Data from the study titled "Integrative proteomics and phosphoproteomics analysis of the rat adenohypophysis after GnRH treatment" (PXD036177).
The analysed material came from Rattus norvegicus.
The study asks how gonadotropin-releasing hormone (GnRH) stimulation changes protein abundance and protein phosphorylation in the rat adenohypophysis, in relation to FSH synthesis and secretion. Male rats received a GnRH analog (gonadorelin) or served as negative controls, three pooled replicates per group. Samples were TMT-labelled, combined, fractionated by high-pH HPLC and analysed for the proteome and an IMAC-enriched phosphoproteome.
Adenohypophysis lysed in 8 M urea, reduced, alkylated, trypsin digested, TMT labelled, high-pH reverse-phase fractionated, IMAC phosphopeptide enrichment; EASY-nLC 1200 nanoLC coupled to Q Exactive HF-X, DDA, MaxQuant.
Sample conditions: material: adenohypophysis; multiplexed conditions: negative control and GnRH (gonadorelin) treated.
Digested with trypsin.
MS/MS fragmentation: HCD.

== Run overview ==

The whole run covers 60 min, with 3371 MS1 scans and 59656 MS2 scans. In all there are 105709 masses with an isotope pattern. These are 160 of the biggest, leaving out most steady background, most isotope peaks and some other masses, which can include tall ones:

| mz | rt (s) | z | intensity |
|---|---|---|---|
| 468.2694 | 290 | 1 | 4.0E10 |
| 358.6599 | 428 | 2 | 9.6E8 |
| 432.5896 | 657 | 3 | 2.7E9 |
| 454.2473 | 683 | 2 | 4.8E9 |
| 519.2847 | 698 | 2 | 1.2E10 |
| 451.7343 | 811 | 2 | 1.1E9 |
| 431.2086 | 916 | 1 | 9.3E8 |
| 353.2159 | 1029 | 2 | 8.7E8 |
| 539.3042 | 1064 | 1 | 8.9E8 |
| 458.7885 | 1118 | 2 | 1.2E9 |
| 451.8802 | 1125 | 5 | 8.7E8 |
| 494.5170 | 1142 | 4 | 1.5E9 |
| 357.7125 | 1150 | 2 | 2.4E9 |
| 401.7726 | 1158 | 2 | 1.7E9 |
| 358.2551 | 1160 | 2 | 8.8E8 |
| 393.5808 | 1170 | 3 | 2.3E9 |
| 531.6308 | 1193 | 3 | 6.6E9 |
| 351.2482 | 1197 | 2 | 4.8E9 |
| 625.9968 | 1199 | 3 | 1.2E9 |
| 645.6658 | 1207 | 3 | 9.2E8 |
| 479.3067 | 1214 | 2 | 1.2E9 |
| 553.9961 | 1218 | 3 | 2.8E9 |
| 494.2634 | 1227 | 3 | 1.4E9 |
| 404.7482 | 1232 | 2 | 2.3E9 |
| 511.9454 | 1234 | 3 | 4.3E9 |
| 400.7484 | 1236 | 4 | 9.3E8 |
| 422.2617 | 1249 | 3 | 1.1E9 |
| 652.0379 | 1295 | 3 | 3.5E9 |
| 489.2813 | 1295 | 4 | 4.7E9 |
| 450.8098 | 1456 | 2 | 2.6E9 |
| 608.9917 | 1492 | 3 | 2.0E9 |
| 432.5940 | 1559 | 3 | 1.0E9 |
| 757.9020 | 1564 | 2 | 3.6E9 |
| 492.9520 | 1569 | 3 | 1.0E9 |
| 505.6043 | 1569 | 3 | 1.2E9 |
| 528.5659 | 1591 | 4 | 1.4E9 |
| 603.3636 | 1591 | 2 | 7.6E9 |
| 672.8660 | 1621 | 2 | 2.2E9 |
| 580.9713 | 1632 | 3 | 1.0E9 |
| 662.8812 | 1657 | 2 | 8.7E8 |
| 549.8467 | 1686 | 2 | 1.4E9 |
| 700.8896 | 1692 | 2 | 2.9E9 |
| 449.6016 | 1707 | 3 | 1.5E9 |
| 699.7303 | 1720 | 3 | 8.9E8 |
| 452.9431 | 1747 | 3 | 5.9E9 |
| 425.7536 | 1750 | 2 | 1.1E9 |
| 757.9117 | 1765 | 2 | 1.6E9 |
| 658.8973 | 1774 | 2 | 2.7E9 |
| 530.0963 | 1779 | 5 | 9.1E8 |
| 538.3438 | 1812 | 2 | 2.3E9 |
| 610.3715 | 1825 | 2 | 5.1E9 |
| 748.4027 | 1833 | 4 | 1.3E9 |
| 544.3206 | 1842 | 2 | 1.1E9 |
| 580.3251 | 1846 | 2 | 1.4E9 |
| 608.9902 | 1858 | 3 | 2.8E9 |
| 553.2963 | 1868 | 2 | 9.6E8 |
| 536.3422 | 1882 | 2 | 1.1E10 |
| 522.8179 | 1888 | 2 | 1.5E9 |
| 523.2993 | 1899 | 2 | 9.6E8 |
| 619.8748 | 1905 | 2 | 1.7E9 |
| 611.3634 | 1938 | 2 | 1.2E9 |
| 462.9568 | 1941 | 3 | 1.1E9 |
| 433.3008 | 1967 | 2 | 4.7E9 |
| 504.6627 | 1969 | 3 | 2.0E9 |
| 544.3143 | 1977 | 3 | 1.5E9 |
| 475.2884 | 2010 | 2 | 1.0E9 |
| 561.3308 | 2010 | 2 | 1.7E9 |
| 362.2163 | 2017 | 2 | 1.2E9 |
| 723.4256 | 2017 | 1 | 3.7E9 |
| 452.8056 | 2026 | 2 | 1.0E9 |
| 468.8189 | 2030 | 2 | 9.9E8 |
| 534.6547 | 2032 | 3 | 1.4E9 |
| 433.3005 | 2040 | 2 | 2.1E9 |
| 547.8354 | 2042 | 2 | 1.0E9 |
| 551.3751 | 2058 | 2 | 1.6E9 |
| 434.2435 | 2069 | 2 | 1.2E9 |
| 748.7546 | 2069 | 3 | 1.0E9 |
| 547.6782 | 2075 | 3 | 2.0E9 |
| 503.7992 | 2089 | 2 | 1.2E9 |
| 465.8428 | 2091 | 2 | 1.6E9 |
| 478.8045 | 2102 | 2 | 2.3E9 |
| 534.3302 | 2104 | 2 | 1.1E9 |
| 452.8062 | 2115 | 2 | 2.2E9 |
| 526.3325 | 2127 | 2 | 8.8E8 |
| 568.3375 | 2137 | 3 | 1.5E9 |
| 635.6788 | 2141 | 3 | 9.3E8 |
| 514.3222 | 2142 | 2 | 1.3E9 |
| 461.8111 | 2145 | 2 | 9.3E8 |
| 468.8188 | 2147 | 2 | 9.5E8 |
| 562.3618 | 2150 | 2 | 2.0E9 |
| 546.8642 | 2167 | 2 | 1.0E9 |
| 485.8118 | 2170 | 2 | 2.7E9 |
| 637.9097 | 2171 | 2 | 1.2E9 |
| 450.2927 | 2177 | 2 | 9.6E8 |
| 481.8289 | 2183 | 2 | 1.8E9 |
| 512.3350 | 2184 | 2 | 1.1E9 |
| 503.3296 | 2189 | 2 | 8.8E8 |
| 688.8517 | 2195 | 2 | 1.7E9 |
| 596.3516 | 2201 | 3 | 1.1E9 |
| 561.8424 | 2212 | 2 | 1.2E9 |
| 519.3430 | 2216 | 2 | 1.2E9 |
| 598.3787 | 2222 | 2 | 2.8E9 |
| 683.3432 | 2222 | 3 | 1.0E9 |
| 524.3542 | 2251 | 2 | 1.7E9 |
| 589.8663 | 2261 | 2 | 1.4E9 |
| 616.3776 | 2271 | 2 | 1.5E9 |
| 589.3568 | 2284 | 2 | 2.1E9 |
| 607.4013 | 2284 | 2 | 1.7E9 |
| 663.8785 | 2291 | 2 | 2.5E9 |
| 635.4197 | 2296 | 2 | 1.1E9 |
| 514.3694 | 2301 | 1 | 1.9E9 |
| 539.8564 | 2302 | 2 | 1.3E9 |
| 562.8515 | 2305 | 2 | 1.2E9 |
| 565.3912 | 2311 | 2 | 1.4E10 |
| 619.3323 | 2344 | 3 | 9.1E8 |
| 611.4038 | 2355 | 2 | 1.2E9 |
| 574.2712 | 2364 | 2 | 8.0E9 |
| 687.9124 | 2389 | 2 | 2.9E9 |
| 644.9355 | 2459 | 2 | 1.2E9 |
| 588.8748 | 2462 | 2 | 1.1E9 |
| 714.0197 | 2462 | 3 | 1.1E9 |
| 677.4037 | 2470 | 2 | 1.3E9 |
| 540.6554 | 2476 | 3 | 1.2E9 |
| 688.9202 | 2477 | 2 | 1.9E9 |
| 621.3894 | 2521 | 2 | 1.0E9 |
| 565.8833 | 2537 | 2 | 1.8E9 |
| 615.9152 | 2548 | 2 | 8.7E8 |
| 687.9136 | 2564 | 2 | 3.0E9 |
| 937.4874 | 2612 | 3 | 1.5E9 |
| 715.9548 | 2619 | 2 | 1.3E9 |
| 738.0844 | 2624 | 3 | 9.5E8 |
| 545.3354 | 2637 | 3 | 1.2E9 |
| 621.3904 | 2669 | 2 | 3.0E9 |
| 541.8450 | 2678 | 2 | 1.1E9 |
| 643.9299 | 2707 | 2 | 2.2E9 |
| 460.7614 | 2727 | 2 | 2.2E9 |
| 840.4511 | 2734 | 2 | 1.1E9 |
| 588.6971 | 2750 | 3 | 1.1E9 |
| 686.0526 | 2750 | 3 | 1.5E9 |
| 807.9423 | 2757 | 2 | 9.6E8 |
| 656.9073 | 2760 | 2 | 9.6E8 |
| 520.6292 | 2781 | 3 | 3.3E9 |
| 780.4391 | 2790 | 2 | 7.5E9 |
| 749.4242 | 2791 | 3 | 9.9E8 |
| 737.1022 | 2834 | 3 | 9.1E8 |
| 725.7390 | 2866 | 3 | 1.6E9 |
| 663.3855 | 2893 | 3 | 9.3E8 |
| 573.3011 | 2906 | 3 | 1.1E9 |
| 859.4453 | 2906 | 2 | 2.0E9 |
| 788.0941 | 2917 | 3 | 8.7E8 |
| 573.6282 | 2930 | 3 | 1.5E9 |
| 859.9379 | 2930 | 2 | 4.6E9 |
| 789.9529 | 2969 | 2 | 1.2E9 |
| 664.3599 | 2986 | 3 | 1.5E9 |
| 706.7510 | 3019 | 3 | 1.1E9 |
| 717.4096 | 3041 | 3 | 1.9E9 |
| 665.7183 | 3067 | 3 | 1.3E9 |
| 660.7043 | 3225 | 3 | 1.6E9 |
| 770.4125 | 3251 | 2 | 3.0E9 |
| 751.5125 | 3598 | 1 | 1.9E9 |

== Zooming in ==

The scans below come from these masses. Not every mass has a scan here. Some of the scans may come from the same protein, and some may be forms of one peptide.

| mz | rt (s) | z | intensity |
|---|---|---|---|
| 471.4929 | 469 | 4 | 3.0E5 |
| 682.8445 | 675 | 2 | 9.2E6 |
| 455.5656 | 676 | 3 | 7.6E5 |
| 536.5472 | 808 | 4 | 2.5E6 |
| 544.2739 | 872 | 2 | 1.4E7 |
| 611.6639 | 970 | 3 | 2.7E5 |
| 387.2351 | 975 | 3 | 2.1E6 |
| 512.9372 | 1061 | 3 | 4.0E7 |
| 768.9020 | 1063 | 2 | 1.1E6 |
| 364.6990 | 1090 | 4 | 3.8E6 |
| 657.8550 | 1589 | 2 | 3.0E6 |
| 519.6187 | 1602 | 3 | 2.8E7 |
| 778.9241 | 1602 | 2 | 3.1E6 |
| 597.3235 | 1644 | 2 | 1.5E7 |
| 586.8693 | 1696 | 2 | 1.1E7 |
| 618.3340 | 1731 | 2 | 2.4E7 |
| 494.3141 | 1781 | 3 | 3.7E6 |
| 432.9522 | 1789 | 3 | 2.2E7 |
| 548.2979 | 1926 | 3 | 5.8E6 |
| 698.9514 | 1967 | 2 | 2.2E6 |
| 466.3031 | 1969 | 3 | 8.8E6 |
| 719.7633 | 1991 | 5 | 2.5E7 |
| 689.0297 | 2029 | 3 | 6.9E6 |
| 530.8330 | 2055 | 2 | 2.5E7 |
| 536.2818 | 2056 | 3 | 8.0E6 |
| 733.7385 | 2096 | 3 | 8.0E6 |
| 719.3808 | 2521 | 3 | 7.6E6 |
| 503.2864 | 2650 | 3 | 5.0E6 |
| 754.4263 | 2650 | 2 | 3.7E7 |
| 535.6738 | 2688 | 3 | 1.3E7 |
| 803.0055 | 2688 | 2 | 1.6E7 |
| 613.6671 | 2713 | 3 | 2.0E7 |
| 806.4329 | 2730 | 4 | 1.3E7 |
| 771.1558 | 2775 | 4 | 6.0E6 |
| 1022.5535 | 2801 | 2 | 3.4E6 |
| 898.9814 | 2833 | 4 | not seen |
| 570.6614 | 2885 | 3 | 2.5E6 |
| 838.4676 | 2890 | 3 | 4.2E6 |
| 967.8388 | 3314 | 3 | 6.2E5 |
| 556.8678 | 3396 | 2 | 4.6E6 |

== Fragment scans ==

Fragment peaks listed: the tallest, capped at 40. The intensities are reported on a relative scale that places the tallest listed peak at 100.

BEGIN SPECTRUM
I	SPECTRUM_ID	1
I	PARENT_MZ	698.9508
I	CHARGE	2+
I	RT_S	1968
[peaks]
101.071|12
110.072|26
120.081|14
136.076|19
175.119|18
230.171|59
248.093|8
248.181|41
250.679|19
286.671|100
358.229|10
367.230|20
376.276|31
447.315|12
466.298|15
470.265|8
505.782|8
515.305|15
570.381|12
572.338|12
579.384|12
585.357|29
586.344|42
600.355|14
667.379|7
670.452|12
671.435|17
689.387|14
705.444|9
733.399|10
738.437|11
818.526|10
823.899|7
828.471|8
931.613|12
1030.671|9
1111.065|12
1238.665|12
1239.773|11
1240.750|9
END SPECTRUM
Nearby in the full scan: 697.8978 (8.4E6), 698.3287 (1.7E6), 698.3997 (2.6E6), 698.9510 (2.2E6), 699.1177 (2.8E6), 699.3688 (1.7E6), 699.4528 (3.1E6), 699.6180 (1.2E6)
Best match: [TMT6plex]-HVILSEIK[TMT6plex], very high, 99%
Annotation:
376.276 → y1
705.444 → y4
818.526 → y5
931.613 → y6
1030.671 → y7
367.230 → b1
466.298 → b2
579.384 → b3
110.072 → imm H
230.171 → cleaved tag

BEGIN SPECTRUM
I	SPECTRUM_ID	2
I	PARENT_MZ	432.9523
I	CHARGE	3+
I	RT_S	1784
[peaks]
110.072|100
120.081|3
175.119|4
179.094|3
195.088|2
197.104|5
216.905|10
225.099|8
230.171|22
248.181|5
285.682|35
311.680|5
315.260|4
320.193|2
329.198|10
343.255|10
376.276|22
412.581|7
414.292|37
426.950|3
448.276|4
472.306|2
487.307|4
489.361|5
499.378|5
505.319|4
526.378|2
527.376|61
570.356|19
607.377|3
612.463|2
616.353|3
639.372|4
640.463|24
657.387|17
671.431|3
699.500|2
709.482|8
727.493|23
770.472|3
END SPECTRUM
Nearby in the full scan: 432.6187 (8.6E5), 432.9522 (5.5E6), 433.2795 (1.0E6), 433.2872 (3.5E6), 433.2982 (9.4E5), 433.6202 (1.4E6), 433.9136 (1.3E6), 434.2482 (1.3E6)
Best match: [TMT6plex]-IAIISHGK[TMT6plex], very high, 99%
Annotation:
376.276 → y1
570.356 → y3
285.682 → y3^2+
657.387 → y4
329.198 → y4^2+
770.472 → y5
343.255 → b1
414.292 → b2
527.376 → b3
640.463 → b4
727.493 → b5
639.372 → y4-H2O
320.193 → y4-H2O^2+
709.482 → b5-H2O
315.260 → a1
499.378 → a3
612.463 → a4
699.500 → a5
426.950 → precursor-H2O^3+
195.088 → HG internal
197.104 → SH-CO internal
225.099 → SH internal
110.072 → imm H
230.171 → cleaved tag

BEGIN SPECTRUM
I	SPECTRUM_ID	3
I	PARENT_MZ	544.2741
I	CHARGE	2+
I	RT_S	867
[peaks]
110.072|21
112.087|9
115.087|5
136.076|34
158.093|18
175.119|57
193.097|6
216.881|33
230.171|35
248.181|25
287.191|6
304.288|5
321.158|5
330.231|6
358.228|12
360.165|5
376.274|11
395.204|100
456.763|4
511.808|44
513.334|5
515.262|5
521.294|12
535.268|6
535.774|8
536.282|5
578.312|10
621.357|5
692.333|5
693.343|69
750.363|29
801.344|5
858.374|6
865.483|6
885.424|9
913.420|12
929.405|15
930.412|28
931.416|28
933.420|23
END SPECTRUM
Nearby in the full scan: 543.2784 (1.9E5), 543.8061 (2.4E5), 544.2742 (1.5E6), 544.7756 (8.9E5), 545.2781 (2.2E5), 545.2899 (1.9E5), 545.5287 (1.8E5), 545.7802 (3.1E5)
Best match: [TMT6plex]-GAYGDGYR, very high, 99%
Annotation:
175.119 → y1
395.204 → y3
801.344 → y7
287.191 → b1
358.228 → b2
521.294 → b3
578.312 → b4
693.343 → b5
750.363 → b6
913.420 → b7
158.093 → y1-NH3
321.158 → y2-NH3
330.231 → a2
535.268 → precursor-H2O^2+
112.087 → imm R-NH3
136.076 → imm Y
230.171 → cleaved tag
535.774 → precursor-H2O^2+ isotope

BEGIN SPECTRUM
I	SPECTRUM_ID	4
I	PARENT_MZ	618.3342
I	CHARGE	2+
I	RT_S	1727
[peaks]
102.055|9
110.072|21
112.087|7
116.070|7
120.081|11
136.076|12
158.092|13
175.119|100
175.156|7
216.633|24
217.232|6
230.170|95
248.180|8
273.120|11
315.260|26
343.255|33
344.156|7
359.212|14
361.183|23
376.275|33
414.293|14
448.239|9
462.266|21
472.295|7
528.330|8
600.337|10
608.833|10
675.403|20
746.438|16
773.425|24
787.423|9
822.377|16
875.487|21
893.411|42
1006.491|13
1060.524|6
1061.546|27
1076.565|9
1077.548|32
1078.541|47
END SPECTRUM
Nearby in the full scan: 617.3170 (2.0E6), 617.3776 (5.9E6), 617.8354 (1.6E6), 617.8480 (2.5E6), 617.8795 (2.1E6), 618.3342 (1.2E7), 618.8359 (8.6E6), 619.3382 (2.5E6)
Best match: [TMT6plex]-IAGGFAEADR, very high, 99%
Annotation:
175.119 → y1
361.183 → y3
822.377 → y8
893.411 → y9
343.255 → b1
414.293 → b2
528.330 → b4
675.403 → b5
746.438 → b6
875.487 → b7
1061.546 → b9
158.092 → y1-NH3
273.120 → y2-NH3
344.156 → y3-NH3
315.260 → a1
102.055 → imm E
112.087 → imm R-NH3
120.081 → imm F
230.170 → cleaved tag

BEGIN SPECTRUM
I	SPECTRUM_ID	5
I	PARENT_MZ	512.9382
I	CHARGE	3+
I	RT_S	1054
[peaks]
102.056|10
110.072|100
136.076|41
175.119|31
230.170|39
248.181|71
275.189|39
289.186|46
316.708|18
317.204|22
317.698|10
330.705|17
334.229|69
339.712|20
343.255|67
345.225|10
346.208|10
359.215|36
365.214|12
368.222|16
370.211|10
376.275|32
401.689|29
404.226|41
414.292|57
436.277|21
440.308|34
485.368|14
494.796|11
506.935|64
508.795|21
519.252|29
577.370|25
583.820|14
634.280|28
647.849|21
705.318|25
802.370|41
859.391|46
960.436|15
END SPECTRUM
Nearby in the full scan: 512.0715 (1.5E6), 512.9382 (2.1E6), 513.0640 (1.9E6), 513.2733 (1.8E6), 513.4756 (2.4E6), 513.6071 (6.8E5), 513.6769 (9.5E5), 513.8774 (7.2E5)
Best match: [TMT6plex]-LPHTGPADDGATR, very high, 99%
Annotation:
175.119 → y1
404.226 → y4
519.252 → y5
634.280 → y6
705.318 → y7
802.370 → y8
401.689 → y8^2+
859.391 → y9
960.436 → y10
343.255 → b1
440.308 → b2
577.370 → b3
289.186 → b3^2+
339.712 → b4^2+
368.222 → b5^2+
330.705 → b4-H2O^2+
359.215 → b5-H2O^2+
506.935 → precursor-H2O^3+
110.072 → imm H
230.170 → cleaved tag

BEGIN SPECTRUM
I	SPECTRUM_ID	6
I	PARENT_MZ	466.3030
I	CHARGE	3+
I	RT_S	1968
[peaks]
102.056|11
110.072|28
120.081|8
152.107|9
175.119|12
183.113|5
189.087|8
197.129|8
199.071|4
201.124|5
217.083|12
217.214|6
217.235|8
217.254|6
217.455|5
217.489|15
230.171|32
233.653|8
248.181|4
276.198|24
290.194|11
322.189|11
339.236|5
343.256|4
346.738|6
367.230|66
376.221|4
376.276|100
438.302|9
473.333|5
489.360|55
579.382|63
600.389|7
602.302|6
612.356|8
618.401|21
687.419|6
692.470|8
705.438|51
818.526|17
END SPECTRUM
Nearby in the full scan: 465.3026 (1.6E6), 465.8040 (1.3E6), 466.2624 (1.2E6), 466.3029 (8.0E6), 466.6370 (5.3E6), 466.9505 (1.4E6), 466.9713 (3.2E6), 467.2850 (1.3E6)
The same neutral mass as scan 1, in a different charge state and at about the same time. Recurring here: scan 1's b1, b3, y1, y4 and y5.
Best match: [TMT6plex]-HVILSEIK[TMT6plex], very high, 99%
Annotation:
376.276 → y1
489.360 → y2
618.401 → y3
705.438 → y4
818.526 → y5
367.230 → b1
233.653 → b2^2+
579.382 → b3
290.194 → b3^2+
692.470 → b4
346.738 → b4^2+
600.389 → y3-H2O
687.419 → y4-H2O
339.236 → a1
438.302 → a2
183.113 → LS-H2O internal
189.087 → SE-CO internal
199.071 → SE-H2O internal
201.124 → LS internal
217.083 → SE internal
102.056 → imm E
110.072 → imm H
230.171 → cleaved tag

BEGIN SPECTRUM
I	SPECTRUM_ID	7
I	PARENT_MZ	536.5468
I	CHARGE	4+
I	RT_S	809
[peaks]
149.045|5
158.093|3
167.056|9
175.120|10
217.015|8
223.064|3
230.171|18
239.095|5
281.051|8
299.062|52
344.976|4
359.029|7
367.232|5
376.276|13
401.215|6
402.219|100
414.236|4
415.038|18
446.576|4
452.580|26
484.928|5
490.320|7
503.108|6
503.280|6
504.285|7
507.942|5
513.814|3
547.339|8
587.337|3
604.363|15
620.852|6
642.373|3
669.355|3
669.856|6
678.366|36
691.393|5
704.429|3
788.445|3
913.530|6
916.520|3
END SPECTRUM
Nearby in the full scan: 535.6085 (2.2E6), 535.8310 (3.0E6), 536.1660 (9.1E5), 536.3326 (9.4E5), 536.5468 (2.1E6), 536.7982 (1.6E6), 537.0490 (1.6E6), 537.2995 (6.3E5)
Best match: [TMT6plex]-RITRPGNTDDPSGGNK[TMT6plex], high, 90%
Annotation:
376.276 → y1
490.320 → y2
547.339 → y3
604.363 → y4
691.393 → y5
788.445 → y6
620.852 → b9^2+
414.236 → b9^3+
678.366 → b10^2+
452.580 → b10^3+
484.928 → b11^3+
587.337 → y4-NH3
669.355 → b10-H2O^2+
669.856 → b10-NH3^2+
230.171 → cleaved tag

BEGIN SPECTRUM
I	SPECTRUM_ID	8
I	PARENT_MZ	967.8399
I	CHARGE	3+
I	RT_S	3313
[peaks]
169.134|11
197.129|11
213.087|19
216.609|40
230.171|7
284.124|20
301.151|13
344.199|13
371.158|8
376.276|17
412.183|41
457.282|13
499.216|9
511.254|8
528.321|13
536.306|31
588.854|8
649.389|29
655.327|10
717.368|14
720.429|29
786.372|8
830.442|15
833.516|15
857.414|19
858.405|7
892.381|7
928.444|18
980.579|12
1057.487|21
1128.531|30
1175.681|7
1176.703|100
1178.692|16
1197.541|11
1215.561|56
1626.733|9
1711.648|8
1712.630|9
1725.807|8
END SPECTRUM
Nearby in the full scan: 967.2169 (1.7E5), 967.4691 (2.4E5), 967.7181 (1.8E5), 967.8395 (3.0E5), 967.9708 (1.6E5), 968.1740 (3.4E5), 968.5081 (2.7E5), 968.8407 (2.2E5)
Best match: [TMT6plex]-FYDMAAEASPDAQVPVFLALC[Carbamidomethyl]K[TMT6plex], very high, 99%
Annotation:
376.276 → y1
536.306 → y2
649.389 → y3
720.429 → y4
833.516 → y5
980.579 → y6
1176.703 → y8
588.854 → y8^2+
655.327 → b3
786.372 → b4
857.414 → b5
928.444 → b6
1057.487 → b7
1128.531 → b8
1215.561 → b9
1626.733 → b13
1725.807 → b14
1197.541 → b9-H2O
169.134 → VP-CO internal
197.129 → VP internal
213.087 → PD internal
284.124 → PDA internal
344.199 → PVF internal
371.158 → ASPD internal
412.183 → PDAQ internal
457.282 → PVFL internal
511.254 → PDAQV internal
528.321 → PVFLA internal
230.171 → cleaved tag

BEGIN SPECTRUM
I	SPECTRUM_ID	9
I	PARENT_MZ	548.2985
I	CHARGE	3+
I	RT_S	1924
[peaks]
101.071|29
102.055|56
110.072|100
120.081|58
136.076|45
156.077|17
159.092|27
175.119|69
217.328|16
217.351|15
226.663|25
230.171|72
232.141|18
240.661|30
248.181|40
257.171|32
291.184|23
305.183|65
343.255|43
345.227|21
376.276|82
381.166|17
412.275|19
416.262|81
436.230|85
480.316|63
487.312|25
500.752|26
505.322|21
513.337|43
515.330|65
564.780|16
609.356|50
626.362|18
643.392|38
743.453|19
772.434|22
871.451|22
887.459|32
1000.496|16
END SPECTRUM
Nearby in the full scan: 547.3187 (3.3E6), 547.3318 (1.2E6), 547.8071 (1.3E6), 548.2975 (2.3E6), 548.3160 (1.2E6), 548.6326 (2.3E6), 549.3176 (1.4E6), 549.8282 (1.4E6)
Best match: [TMT6plex]-LHEFDEQVAAVR, very high, 99%
Annotation:
175.119 → y1
345.227 → y3
416.262 → y4
515.330 → y5
643.392 → y6
772.434 → y7
887.459 → y8
343.255 → b1
480.316 → b2
240.661 → b2^2+
609.356 → b3
305.183 → b3^2+
871.451 → b5
436.230 → b5^2+
1000.496 → b6
500.752 → b6^2+
564.780 → b7^2+
626.362 → y6-NH3
101.071 → imm Q
102.055 → imm E
110.072 → imm H
120.081 → imm F
230.171 → cleaved tag

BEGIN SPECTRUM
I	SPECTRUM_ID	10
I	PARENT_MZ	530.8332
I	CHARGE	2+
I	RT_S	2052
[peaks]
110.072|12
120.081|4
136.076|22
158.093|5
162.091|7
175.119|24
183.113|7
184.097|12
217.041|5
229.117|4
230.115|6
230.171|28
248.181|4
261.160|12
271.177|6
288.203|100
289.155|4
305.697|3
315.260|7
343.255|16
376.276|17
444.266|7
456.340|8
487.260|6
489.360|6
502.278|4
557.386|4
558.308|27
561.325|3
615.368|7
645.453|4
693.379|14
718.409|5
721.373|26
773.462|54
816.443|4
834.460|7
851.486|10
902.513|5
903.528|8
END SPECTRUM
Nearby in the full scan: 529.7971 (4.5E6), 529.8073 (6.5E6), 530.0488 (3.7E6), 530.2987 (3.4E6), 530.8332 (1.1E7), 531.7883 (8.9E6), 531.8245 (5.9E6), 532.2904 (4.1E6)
Best match: [TMT6plex]-IITTDLR, low, 55% / [TMT6plex]-LLTTDLR, very low, 5%
Leucine and isoleucine cannot be told apart here.
Annotation (top candidate):
175.119 → y1
288.203 → y2
718.409 → y6
343.255 → b1
456.340 → b2
557.386 → b3
773.462 → b5
158.093 → y1-NH3
271.177 → y2-NH3
315.260 → a1
229.117 → DL internal
230.171 → cleaved tag

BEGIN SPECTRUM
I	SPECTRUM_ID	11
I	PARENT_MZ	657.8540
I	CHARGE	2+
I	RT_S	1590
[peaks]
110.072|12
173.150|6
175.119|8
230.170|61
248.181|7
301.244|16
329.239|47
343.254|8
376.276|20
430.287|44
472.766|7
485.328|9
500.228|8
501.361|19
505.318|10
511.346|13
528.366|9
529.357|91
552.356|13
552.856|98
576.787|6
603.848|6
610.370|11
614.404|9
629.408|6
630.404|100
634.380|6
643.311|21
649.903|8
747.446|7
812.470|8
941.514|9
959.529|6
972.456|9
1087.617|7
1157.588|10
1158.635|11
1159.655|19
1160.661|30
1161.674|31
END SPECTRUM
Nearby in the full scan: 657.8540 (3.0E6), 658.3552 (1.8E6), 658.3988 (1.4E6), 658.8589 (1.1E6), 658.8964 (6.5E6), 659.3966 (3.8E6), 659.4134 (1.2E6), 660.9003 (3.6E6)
Best match: [TMT6plex]-LYATGYGAGGR, low, 60%
Annotation:
175.119 → y1
972.456 → y10
343.254 → b1
230.170 → cleaved tag

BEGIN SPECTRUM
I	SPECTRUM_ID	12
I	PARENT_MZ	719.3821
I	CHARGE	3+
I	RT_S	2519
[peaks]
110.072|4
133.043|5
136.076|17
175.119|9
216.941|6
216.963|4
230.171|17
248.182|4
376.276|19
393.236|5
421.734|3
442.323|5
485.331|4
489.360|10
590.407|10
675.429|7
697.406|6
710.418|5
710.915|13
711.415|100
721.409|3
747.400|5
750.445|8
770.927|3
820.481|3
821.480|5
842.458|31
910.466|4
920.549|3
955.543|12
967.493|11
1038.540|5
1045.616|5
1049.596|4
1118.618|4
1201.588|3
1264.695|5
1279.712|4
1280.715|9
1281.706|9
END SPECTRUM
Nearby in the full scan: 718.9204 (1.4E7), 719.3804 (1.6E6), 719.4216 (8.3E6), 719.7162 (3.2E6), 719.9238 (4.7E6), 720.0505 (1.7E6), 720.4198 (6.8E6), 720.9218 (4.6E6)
Best match: [TMT6plex]-AALNGADIYAGC[Carbamidomethyl]C[Carbamidomethyl]TLK[TMT6plex], very high, 99%
Annotation:
376.276 → y1
489.360 → y2
590.407 → y3
750.445 → y4
910.466 → y5
967.493 → y6
1038.540 → y7
1201.588 → y8
485.331 → b3
842.458 → b7
955.543 → b8
1118.618 → b9
133.043 → imm C(cam)
136.076 → imm Y
230.171 → cleaved tag

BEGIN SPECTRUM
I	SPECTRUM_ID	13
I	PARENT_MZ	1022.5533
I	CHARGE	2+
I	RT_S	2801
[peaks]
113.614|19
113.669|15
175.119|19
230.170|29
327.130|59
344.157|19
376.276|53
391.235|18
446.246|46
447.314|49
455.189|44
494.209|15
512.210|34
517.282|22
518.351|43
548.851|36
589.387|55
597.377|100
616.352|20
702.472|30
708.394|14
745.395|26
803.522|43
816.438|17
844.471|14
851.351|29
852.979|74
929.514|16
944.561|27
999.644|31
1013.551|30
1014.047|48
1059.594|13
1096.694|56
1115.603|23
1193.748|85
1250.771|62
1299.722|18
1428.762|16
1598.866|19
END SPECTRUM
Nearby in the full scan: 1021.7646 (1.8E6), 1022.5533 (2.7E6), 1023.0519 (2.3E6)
Best match: [TMT6plex]-TDAVEALTALNHYQIR, high, 90%
Annotation:
175.119 → y1
1115.603 → y9
1299.722 → y11
1428.762 → y12
1598.866 → y14
446.246 → b2
517.282 → b3
616.352 → b4
745.395 → b5
816.438 → b6
929.514 → b7
1013.551 → precursor-H2O^2+
1014.047 → precursor-NH3^2+
230.170 → cleaved tag

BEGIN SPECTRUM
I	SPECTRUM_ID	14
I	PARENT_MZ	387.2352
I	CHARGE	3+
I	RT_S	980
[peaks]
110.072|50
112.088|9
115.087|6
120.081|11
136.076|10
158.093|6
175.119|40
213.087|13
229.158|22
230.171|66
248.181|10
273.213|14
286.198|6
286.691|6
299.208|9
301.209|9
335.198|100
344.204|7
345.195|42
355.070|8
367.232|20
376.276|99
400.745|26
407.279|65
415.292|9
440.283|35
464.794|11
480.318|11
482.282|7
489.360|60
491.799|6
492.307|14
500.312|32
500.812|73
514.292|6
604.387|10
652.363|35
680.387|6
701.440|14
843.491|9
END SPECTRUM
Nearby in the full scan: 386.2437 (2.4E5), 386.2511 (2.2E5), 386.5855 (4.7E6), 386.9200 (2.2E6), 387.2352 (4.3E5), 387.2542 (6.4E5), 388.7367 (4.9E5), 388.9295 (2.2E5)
Best match: [TMT6plex]-HLPTHIGR, high, 90%
Annotation:
175.119 → y1
482.282 → y4
680.387 → y6
367.232 → b1
480.318 → b2
158.093 → y1-NH3
110.072 → imm H
112.088 → imm R-NH3
230.171 → cleaved tag

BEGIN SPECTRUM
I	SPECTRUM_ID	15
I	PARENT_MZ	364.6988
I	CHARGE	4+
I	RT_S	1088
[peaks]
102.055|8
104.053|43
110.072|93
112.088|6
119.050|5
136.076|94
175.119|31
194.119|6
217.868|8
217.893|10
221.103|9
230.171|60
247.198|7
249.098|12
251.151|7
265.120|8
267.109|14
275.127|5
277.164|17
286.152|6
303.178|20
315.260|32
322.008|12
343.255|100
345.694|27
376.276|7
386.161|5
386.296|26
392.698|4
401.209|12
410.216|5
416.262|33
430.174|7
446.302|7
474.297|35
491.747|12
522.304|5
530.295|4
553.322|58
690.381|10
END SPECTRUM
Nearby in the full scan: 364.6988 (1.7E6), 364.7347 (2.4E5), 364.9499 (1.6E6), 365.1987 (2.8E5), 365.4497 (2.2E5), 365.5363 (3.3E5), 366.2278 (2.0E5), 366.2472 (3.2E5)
Best match: [TMT6plex]-LMYEHHLQR, very high, 99%
Annotation:
175.119 → y1
303.178 → y2
416.262 → y3
553.322 → y4
277.164 → y4^2+
690.381 → y5
345.694 → y5^2+
410.216 → y6^2+
491.747 → y7^2+
343.255 → b1
474.297 → b2
286.152 → y2-NH3
401.209 → y6-H2O^2+
315.260 → a1
446.302 → a2
249.098 → EH-H2O internal
251.151 → HL internal
267.109 → EH internal
275.127 → HH internal
430.174 → YEH internal
102.055 → imm E
104.053 → imm M
110.072 → imm H
112.088 → imm R-NH3
136.076 → imm Y
230.171 → cleaved tag

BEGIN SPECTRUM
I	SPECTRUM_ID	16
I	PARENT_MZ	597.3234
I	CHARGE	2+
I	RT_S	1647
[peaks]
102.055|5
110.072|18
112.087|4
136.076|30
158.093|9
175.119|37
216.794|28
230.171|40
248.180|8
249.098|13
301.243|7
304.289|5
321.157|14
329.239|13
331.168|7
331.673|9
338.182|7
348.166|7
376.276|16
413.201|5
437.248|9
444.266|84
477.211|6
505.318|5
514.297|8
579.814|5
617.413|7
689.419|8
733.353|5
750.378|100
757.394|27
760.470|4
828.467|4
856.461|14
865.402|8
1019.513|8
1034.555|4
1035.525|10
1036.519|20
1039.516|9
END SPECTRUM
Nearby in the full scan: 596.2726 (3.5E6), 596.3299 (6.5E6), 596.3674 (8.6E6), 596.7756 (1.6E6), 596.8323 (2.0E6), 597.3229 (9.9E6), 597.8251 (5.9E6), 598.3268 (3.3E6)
Best match: [TMT6plex]-VDPSEVYR, very high, 99%
Annotation:
175.119 → y1
338.182 → y2
437.248 → y3
750.378 → y6
865.402 → y7
329.239 → b1
444.266 → b2
757.394 → b5
856.461 → b6
158.093 → y1-NH3
321.157 → y2-NH3
733.353 → y6-NH3
301.243 → a1
828.467 → a6
413.201 → PSEV internal
102.055 → imm E
112.087 → imm R-NH3
136.076 → imm Y
230.171 → cleaved tag

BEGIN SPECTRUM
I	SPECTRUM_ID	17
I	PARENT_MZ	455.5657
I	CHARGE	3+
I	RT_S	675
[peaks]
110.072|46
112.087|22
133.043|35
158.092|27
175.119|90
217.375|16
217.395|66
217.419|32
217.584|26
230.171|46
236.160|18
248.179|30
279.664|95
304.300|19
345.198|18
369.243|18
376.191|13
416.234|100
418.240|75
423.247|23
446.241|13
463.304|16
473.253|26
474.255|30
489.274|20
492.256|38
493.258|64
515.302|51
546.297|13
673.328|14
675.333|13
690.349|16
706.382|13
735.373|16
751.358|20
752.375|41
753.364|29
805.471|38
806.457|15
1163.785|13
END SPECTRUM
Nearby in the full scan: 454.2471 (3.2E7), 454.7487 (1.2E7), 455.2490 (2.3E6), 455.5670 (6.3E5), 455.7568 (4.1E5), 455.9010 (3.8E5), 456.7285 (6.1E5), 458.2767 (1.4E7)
Best match: [TMT6plex]-DAVC[Carbamidomethyl]SGQATAR, very high, 99%
Annotation:
175.119 → y1
418.240 → y4
546.297 → y5
690.349 → y7
345.198 → b1
416.234 → b2
515.302 → b3
675.333 → b4
158.092 → y1-NH3
673.328 → y7-NH3
112.087 → imm R-NH3
133.043 → imm C(cam)
230.171 → cleaved tag

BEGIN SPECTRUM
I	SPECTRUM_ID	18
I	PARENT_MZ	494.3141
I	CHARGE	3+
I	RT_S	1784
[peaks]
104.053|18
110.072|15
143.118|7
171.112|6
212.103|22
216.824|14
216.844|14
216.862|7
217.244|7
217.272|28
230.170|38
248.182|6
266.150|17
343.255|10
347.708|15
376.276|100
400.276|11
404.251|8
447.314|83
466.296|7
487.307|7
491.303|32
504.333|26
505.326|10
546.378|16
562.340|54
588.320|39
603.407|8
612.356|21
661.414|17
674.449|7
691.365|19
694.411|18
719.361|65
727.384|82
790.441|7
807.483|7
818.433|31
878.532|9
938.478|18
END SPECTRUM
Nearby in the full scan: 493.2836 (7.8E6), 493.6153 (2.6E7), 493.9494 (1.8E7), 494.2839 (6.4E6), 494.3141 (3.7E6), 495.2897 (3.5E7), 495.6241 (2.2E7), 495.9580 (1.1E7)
Best match: [TMT6plex]-HVVELAVQK[TMT6plex], very high, 99%
Annotation:
376.276 → y1
504.333 → y2
603.407 → y3
674.449 → y4
466.296 → b2
694.411 → b4
347.708 → b4^2+
807.483 → b5
404.251 → b5^2+
878.532 → b6
487.307 → y2-NH3
110.072 → imm H
230.170 → cleaved tag

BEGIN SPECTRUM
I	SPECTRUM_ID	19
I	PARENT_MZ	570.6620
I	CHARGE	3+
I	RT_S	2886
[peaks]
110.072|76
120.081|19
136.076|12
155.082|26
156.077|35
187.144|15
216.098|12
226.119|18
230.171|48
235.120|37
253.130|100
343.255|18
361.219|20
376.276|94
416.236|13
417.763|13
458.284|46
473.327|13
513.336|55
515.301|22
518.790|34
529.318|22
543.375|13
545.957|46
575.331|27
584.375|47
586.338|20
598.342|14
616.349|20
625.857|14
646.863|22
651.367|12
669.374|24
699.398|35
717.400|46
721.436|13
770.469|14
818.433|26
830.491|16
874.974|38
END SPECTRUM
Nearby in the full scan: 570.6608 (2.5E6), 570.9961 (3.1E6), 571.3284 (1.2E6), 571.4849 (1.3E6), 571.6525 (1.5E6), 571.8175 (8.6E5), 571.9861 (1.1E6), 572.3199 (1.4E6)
Best match: [TMT6plex]-DALSTLTNTVIVPH, very high, 99%
Annotation:
156.077 → y1
253.130 → y2
416.236 → b2
529.318 → b3
616.349 → b4
717.400 → b5
830.491 → b6
235.120 → y2-H2O
598.342 → b4-H2O
110.072 → imm H
230.171 → cleaved tag

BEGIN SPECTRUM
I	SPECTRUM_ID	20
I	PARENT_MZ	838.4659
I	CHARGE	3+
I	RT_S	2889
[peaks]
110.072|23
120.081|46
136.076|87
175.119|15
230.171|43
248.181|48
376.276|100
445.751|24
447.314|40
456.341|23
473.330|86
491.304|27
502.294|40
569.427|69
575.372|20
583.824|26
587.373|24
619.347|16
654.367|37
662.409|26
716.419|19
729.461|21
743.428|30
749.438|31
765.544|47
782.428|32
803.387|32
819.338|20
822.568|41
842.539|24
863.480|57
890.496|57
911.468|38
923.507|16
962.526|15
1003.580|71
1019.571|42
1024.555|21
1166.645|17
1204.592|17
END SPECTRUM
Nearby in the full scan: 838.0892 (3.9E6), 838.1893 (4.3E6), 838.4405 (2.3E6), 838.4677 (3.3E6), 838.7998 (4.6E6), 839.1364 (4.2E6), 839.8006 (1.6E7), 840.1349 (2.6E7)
Best match: [TMT6plex]-GQTGLGFLYASGLGVNSSQAK[TMT6plex], very high, 99%
Annotation:
376.276 → y1
447.314 → y2
575.372 → y3
662.409 → y4
749.438 → y5
863.480 → y6
1019.571 → y8
743.428 → b6
890.496 → b7
1003.580 → b8
1166.645 → b9
962.526 → y17-NH3^2+
120.081 → imm F
136.076 → imm Y
230.171 → cleaved tag

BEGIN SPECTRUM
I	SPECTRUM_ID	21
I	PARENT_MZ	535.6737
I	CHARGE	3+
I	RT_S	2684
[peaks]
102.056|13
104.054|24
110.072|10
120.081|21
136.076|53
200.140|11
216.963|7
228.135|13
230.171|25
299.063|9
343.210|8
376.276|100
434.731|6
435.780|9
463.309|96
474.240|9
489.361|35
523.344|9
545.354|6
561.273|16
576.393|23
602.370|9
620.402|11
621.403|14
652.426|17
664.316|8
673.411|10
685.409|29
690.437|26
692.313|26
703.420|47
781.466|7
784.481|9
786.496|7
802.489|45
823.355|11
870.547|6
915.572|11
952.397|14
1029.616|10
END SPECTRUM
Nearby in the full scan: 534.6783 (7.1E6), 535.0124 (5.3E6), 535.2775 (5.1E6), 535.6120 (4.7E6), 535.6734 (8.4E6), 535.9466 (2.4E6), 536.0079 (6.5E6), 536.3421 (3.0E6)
Best match: [TMT6plex]-TITGTVLNISK[TMT6plex], very high, 99%
Annotation:
376.276 → y1
463.309 → y2
576.393 → y3
690.437 → y4
545.354 → b3
602.370 → b4
703.420 → b5
802.489 → b6
915.572 → b7
1029.616 → b8
673.411 → y4-NH3
786.496 → y5-NH3
685.409 → b5-H2O
784.481 → b6-H2O
200.140 → LN-CO internal
228.135 → LN internal
230.171 → cleaved tag

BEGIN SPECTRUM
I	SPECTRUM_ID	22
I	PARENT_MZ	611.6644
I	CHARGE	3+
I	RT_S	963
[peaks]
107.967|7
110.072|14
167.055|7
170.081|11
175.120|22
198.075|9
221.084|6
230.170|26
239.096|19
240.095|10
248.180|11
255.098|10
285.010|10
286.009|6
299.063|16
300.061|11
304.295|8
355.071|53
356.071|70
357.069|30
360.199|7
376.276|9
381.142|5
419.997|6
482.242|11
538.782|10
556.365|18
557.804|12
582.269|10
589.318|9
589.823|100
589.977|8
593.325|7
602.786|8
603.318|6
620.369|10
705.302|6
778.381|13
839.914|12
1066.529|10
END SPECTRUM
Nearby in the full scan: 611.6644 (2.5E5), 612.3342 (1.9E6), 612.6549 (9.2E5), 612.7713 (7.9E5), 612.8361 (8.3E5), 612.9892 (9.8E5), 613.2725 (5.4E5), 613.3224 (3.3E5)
Best match: [TMT6plex]-GEPPHSELHPM[Oxidation]K[TMT6plex], high, 90%
Annotation:
376.276 → y1
620.369 → y3
482.242 → b7^2+
538.782 → b8^2+
556.365 → y3-CH4SO
603.318 → y8-H2O^2+
110.072 → imm H
230.170 → cleaved tag

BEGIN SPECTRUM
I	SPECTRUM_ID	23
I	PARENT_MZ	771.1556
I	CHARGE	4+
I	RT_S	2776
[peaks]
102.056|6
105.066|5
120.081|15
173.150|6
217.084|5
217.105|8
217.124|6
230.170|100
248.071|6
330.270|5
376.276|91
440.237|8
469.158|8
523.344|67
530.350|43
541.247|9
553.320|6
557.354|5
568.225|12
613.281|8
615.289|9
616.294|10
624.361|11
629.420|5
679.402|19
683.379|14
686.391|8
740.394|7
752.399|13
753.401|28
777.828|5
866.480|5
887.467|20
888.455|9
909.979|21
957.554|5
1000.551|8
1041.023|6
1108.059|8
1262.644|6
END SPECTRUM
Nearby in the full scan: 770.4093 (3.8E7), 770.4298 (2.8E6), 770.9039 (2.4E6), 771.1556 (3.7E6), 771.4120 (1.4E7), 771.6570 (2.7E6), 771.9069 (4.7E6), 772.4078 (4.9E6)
Best match: [TMT6plex]-VVEESNLFDPERPSLGSELEALHQR via the M+1 peak, high, 90%
Annotation:
440.237 → y3
553.320 → y4
624.361 → y5
753.401 → y6
866.480 → y7
909.979 → y16^2+
1041.023 → y18^2+
557.354 → b3
686.391 → b4
887.467 → b6
1000.551 → b7
1262.644 → b9
1108.059 → b18^2+
102.056 → imm E
120.081 → imm F
230.170 → cleaved tag

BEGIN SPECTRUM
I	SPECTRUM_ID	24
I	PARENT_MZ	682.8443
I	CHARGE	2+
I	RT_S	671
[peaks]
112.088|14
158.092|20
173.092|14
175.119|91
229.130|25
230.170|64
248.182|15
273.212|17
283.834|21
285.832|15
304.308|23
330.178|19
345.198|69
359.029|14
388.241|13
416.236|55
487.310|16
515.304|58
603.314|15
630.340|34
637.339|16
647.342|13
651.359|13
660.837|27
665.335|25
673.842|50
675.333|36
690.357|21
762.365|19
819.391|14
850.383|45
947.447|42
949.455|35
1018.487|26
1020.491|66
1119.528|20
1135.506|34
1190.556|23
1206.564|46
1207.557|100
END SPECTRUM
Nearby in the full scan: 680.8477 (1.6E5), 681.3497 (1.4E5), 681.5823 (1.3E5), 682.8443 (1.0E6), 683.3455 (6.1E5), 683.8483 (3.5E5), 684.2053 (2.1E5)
The same neutral mass as scan 17, at another charge and at about the same time. Recurring here: scan 17's b1, b2, b3, b4, y1 and y7.
Best match: [TMT6plex]-DAVC[Carbamidomethyl]SGQATAR, very high, 99%
Annotation:
175.119 → y1
603.314 → y6
690.357 → y7
850.383 → y8
949.455 → y9
1020.491 → y10
345.198 → b1
416.236 → b2
515.304 → b3
675.333 → b4
762.365 → b5
819.391 → b6
947.447 → b7
1018.487 → b8
1119.528 → b9
1190.556 → b10
158.092 → y1-NH3
229.130 → y2-NH3
330.178 → y3-NH3
388.241 → a2
487.310 → a3
647.342 → a4
673.842 → precursor-H2O^2+
173.092 → AT internal
112.088 → imm R-NH3
230.170 → cleaved tag

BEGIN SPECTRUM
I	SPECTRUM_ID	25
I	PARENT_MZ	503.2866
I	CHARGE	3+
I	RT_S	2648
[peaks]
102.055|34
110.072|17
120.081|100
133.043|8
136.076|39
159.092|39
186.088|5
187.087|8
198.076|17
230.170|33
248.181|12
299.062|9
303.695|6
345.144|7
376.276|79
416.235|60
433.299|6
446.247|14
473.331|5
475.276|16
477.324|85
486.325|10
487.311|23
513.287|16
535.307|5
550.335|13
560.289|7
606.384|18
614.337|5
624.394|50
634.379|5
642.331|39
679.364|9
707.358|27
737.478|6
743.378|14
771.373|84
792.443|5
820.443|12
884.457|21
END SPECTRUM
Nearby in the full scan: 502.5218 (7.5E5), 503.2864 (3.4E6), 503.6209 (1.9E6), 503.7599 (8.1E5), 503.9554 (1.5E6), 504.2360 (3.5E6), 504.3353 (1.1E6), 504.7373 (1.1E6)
Best match: [TMT6plex]-ADPEELFTK[TMT6plex], very high, 99%
Annotation:
376.276 → y1
477.324 → y2
624.394 → y3
737.478 → y4
416.235 → b2
513.287 → b3
642.331 → b4
771.373 → b5
884.457 → b6
606.384 → y3-H2O
303.695 → y3-H2O^2+
614.337 → a4
743.378 → a5
102.055 → imm E
120.081 → imm F
230.170 → cleaved tag

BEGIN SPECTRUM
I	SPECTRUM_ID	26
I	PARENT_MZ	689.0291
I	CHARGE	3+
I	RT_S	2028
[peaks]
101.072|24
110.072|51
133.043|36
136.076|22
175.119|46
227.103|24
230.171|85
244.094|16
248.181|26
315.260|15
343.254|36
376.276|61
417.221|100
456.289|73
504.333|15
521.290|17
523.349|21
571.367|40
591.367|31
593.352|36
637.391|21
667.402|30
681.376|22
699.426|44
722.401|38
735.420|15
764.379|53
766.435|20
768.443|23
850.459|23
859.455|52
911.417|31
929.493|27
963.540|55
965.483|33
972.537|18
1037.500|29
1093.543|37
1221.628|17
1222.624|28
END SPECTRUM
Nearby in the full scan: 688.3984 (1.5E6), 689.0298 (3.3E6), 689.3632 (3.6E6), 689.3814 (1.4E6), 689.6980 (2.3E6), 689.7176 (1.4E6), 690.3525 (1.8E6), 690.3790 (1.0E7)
Best match: [TMT6plex]-LLDQC[Carbamidomethyl]IQDQEHPAIR, very high, 99%
Annotation:
175.119 → y1
456.289 → y4
593.352 → y5
722.401 → y6
850.459 → y7
965.483 → y8
1093.543 → y9
343.254 → b1
571.367 → b3
699.426 → b4
859.455 → b5
972.537 → b6
417.221 → y7-NH3^2+
315.260 → a1
244.094 → DQ internal
101.072 → imm Q
110.072 → imm H
133.043 → imm C(cam)
230.171 → cleaved tag

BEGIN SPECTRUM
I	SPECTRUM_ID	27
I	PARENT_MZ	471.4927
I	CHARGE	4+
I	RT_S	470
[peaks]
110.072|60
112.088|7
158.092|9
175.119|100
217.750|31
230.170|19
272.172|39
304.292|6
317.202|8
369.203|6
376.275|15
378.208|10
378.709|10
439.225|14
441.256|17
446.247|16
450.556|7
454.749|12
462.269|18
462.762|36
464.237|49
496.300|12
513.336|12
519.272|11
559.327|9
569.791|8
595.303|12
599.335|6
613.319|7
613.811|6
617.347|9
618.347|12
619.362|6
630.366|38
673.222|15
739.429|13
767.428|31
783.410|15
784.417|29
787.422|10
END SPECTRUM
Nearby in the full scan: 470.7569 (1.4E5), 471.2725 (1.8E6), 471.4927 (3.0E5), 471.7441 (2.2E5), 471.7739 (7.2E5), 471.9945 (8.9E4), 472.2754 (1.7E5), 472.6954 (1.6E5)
Best match: [TMT6plex]-SM[Oxidation]PPSTEGGGSHHK[TMT6plex], very high, 99%
Annotation:
376.275 → y1
513.336 → y2
454.749 → y7^2+
519.272 → y8^2+
569.791 → y9^2+
613.319 → y10^2+
317.202 → b1
464.237 → b2
110.072 → imm H
230.170 → cleaved tag

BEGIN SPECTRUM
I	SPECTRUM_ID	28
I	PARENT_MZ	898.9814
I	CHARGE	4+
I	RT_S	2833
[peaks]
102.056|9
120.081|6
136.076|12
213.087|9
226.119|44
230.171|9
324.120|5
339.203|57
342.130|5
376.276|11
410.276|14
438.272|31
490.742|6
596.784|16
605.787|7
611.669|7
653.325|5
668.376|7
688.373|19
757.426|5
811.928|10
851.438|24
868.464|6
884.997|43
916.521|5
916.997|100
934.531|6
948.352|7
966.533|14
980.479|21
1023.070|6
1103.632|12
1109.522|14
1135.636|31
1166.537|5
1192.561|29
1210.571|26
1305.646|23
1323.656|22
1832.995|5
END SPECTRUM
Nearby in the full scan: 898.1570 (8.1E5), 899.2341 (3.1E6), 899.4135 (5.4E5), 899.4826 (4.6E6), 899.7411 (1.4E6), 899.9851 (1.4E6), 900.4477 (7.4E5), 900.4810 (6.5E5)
Best match: [TMT6plex]-VTEEYEETIPQLVPIGETPDK[TMT6plex]ENM[Oxidation]K[TMT6plex], very high, 99%
Annotation:
376.276 → y1
668.376 → y7^2+
811.928 → y10^2+
868.464 → y11^2+
1832.995 → y12
916.997 → y12^2+
611.669 → y12^3+
966.533 → y13^2+
1023.070 → y14^2+
1135.636 → y16^2+
757.426 → y16^3+
688.373 → b4
851.438 → b5
980.479 → b6
1109.522 → b7
1210.571 → b8
1323.656 → b9
884.997 → y12-CH4SO^2+
934.531 → y13-CH4SO^2+
1103.632 → y16-CH4SO^2+
1192.561 → b8-H2O
1305.646 → b9-H2O
213.087 → PD internal
226.119 → PQ internal
339.203 → IPQ internal
438.272 → PQLV internal
102.056 → imm E
136.076 → imm Y
230.171 → cleaved tag

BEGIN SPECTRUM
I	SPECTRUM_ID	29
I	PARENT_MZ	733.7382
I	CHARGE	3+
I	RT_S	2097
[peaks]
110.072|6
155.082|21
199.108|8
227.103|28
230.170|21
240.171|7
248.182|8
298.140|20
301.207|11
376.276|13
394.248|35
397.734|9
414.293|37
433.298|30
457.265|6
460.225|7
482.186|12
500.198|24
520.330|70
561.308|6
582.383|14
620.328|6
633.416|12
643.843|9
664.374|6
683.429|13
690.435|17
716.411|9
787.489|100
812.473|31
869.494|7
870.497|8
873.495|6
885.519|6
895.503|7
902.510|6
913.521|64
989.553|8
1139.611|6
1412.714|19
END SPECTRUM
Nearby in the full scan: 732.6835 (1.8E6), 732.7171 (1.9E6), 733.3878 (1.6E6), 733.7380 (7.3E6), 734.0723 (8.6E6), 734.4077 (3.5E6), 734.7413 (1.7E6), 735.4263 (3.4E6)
Best match: [TMT6plex]-ALPATETPEASDPGISGK[TMT6plex], very high, 99%
Annotation:
376.276 → y1
433.298 → y2
520.330 → y3
633.416 → y4
690.435 → y5
787.489 → y6
394.248 → y6^2+
902.510 → y7
989.553 → y8
643.843 → y11^2+
301.207 → b1
414.293 → b2
582.383 → b4
683.429 → b5
812.473 → b6
913.521 → b7
1139.611 → b9
1412.714 → b12
895.503 → b7-H2O
155.082 → PG internal
199.108 → TP internal
227.103 → PE internal
298.140 → PEA internal
500.198 → PEASD internal
230.170 → cleaved tag

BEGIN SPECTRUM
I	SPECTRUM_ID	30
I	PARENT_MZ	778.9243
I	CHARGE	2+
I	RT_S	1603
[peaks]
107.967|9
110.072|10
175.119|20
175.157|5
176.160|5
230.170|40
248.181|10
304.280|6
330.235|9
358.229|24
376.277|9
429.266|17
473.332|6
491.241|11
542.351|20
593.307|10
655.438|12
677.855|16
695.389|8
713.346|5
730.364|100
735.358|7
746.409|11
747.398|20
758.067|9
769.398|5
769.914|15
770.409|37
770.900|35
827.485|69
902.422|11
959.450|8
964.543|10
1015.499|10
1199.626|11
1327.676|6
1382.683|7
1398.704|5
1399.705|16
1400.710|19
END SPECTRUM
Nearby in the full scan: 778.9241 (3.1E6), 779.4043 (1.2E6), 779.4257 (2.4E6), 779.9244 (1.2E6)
Best match: [TMT6plex]-QAILGDHPSSFR, very high, 99%
Annotation:
175.119 → y1
593.307 → y5
730.364 → y6
902.422 → y8
1015.499 → y9
1199.626 → y11
358.229 → b1
429.266 → b2
542.351 → b3
655.438 → b4
827.485 → b6
964.543 → b7
713.346 → y6-NH3
330.235 → a1
769.914 → precursor-H2O^2+
770.409 → precursor-NH3^2+
110.072 → imm H
230.170 → cleaved tag

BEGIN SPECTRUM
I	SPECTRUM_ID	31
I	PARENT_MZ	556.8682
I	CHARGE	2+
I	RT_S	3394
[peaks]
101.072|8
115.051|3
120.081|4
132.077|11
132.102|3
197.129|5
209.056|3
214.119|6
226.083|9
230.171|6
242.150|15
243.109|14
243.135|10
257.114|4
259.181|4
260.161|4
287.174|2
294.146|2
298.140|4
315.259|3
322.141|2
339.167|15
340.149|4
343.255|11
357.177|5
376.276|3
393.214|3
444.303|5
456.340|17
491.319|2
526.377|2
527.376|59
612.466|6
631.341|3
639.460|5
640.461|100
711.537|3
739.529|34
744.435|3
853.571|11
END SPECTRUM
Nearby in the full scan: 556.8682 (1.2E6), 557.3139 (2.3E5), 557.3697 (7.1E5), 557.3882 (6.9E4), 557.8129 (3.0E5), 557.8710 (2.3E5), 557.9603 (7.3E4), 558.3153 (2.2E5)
Best match: [TMT6plex]-LLALVNQL, very high, 99%
Annotation:
132.102 → y1
260.161 → y2
343.255 → b1
456.340 → b2
527.376 → b3
640.461 → b4
739.529 → b5
853.571 → b6
242.150 → y2-H2O
243.135 → y2-NH3
357.177 → y3-NH3
315.259 → a1
612.466 → a4
711.537 → a5
214.119 → VN internal
243.109 → NQ internal
101.072 → imm Q
230.171 → cleaved tag

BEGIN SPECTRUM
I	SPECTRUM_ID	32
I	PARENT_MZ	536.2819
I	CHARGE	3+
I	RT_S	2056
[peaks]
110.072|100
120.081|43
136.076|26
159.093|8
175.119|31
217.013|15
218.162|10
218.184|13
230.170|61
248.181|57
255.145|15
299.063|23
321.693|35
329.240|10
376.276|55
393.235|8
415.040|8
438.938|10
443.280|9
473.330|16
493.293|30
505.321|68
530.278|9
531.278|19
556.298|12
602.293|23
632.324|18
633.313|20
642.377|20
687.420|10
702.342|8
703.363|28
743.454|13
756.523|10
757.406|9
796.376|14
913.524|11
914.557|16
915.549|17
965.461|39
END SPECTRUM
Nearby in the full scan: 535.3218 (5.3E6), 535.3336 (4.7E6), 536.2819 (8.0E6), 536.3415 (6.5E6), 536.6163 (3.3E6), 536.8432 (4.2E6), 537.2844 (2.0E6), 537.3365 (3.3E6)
Best match: [TMT6plex]-WDTAFDHEK[TMT6plex], very high, 99%
Annotation:
376.276 → y1
505.321 → y2
642.377 → y3
321.693 → y3^2+
757.406 → y4
531.278 → b2
632.324 → b3
703.363 → b4
965.461 → b6
530.278 → precursor-H2O^3+
110.072 → imm H
120.081 → imm F
159.093 → imm W
230.170 → cleaved tag

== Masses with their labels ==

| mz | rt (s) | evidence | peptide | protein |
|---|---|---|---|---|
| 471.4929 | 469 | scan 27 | [TMT6plex]-SM[Oxidation]PPSTEGGGSHHK[TMT6plex] | Hnrnpll |
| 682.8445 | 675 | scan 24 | [TMT6plex]-DAVC[Carbamidomethyl]SGQATAR | Abca2 |
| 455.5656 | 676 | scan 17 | [TMT6plex]-DAVC[Carbamidomethyl]SGQATAR | Abca2 |
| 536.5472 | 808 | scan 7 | [TMT6plex]-RITRPGNTDDPSGGNK[TMT6plex] | Hnrnpll |
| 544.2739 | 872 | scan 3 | [TMT6plex]-GAYGDGYR | Abca2 |
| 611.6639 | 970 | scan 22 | [TMT6plex]-GEPPHSELHPM[Oxidation]K[TMT6plex] | Stk24 |
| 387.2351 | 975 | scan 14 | [TMT6plex]-HLPTHIGR | Rsl1d1 |
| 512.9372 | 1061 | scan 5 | [TMT6plex]-LPHTGPADDGATR | Pkp4 |
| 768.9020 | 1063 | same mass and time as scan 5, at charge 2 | [TMT6plex]-LPHTGPADDGATR | Pkp4 |
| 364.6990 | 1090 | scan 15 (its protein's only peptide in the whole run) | [TMT6plex]-LMYEHHLQR | Bbs9 (rests on one peptide) |
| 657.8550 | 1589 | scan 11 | [TMT6plex]-LYATGYGAGGR (uncertain) | Herc2, if the peptide is right |
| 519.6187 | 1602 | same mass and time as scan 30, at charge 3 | [TMT6plex]-QAILGDHPSSFR | Hnrnpll |
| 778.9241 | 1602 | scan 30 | [TMT6plex]-QAILGDHPSSFR | Hnrnpll |
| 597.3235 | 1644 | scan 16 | [TMT6plex]-VDPSEVYR | Abca2 |
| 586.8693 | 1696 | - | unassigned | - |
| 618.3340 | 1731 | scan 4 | [TMT6plex]-IAGGFAEADR | Pcsk5 |
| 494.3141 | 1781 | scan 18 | [TMT6plex]-HVVELAVQK[TMT6plex] | Ranbp6 |
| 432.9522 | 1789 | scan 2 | [TMT6plex]-IAIISHGK[TMT6plex] | Abca2 |
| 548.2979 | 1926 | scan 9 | [TMT6plex]-LHEFDEQVAAVR | Herc2 |
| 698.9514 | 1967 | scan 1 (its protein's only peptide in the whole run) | [TMT6plex]-HVILSEIK[TMT6plex] | Tcf25 (rests on one peptide) |
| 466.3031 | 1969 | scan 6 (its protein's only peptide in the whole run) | [TMT6plex]-HVILSEIK[TMT6plex] | Tcf25 (rests on one peptide) |
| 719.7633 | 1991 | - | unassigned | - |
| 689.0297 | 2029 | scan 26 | [TMT6plex]-LLDQC[Carbamidomethyl]IQDQEHPAIR | Ranbp6 |
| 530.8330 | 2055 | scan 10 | [TMT6plex]-IITTDLR (uncertain) | Pcsk5, if the peptide is right |
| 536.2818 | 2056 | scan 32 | [TMT6plex]-WDTAFDHEK[TMT6plex] | Msh6 |
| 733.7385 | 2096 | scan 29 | [TMT6plex]-ALPATETPEASDPGISGK[TMT6plex] | Rsl1d1 |
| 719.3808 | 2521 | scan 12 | [TMT6plex]-AALNGADIYAGC[Carbamidomethyl]C[Carbamidomethyl]TLK[TMT6plex] | Hnrnpll |
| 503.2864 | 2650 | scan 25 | [TMT6plex]-ADPEELFTK[TMT6plex] | Stk24 |
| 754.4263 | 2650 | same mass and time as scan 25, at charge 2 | [TMT6plex]-ADPEELFTK[TMT6plex] | Stk24 |
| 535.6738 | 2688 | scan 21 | [TMT6plex]-TITGTVLNISK[TMT6plex] | Rsl1d1 |
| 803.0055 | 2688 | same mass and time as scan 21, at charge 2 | [TMT6plex]-TITGTVLNISK[TMT6plex] | Rsl1d1 |
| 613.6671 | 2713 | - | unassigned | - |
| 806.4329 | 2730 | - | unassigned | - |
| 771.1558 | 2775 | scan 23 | [TMT6plex]-VVEESNLFDPERPSLGSELEALHQR via the M+1 peak | Abca2 |
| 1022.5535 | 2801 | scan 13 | [TMT6plex]-TDAVEALTALNHYQIR | Hnrnpll |
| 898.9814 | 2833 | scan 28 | [TMT6plex]-VTEEYEETIPQLVPIGETPDK[TMT6plex]ENM[Oxidation]K[TMT6plex] | Rsl1d1 |
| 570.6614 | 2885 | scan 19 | [TMT6plex]-DALSTLTNTVIVPH | Pkp4 |
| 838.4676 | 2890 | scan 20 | [TMT6plex]-GQTGLGFLYASGLGVNSSQAK[TMT6plex] | Sel1l |
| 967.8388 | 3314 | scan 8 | [TMT6plex]-FYDMAAEASPDAQVPVFLALC[Carbamidomethyl]K[TMT6plex] | Sel1l |
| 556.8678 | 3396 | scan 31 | [TMT6plex]-LLALVNQL | Msh6 |

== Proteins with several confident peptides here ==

- Scans 2, 3, 16, 17, 23 and 24: 5 peptides of ATP-binding cassette sub-family A member 2 (Abca2, Q9ESR9). These scans cover residues 102-126, 184-191, 265-275, 1191-1198 and 1210-1217 of its 2434 residues.
- Scans 5 and 19: 2 peptides of Plakophilin 4 (Pkp4, F1M2K6). These scans cover residues 452-464 and 610-623 of its 1146 residues.
- Scans 7, 12, 13, 27 and 30: 5 peptides of Heterogeneous nuclear ribonucleoprotein L-like (Hnrnpll, A0ABK0M262). These scans cover residues 107-120, 201-216, 272-287, 325-336 and 556-571 of its 591 residues.
- Scans 8 and 20: 2 peptides of Protein sel-1 homolog 1 (Sel1l, Q80Z70). These scans cover residues 257-277 and 690-711 of its 794 residues.
- Scans 14, 21, 28 and 29: 4 peptides of Ribosomal L1 domain-containing protein 1 (Rsl1d1, A0A0G2JY68). These scans cover residues 167-174, 200-210, 348-372 and 399-416 of its 458 residues.
- Scans 18 and 26: 2 peptides of Ran-binding protein 6 (Ranbp6, D4A634). These scans cover residues 184-198 and 548-556 of its 1105 residues.
- Scans 22 and 25: 2 peptides of Serine/threonine-protein kinase 24 (Stk24, B0LT89). These scans cover residues 18-26 and 215-226 of its 431 residues.
- Scans 31 and 32: 2 peptides of DNA mismatch repair protein (Msh6, D4A0U9). These scans cover residues 992-1000 and 1434-1441 of its 1441 residues.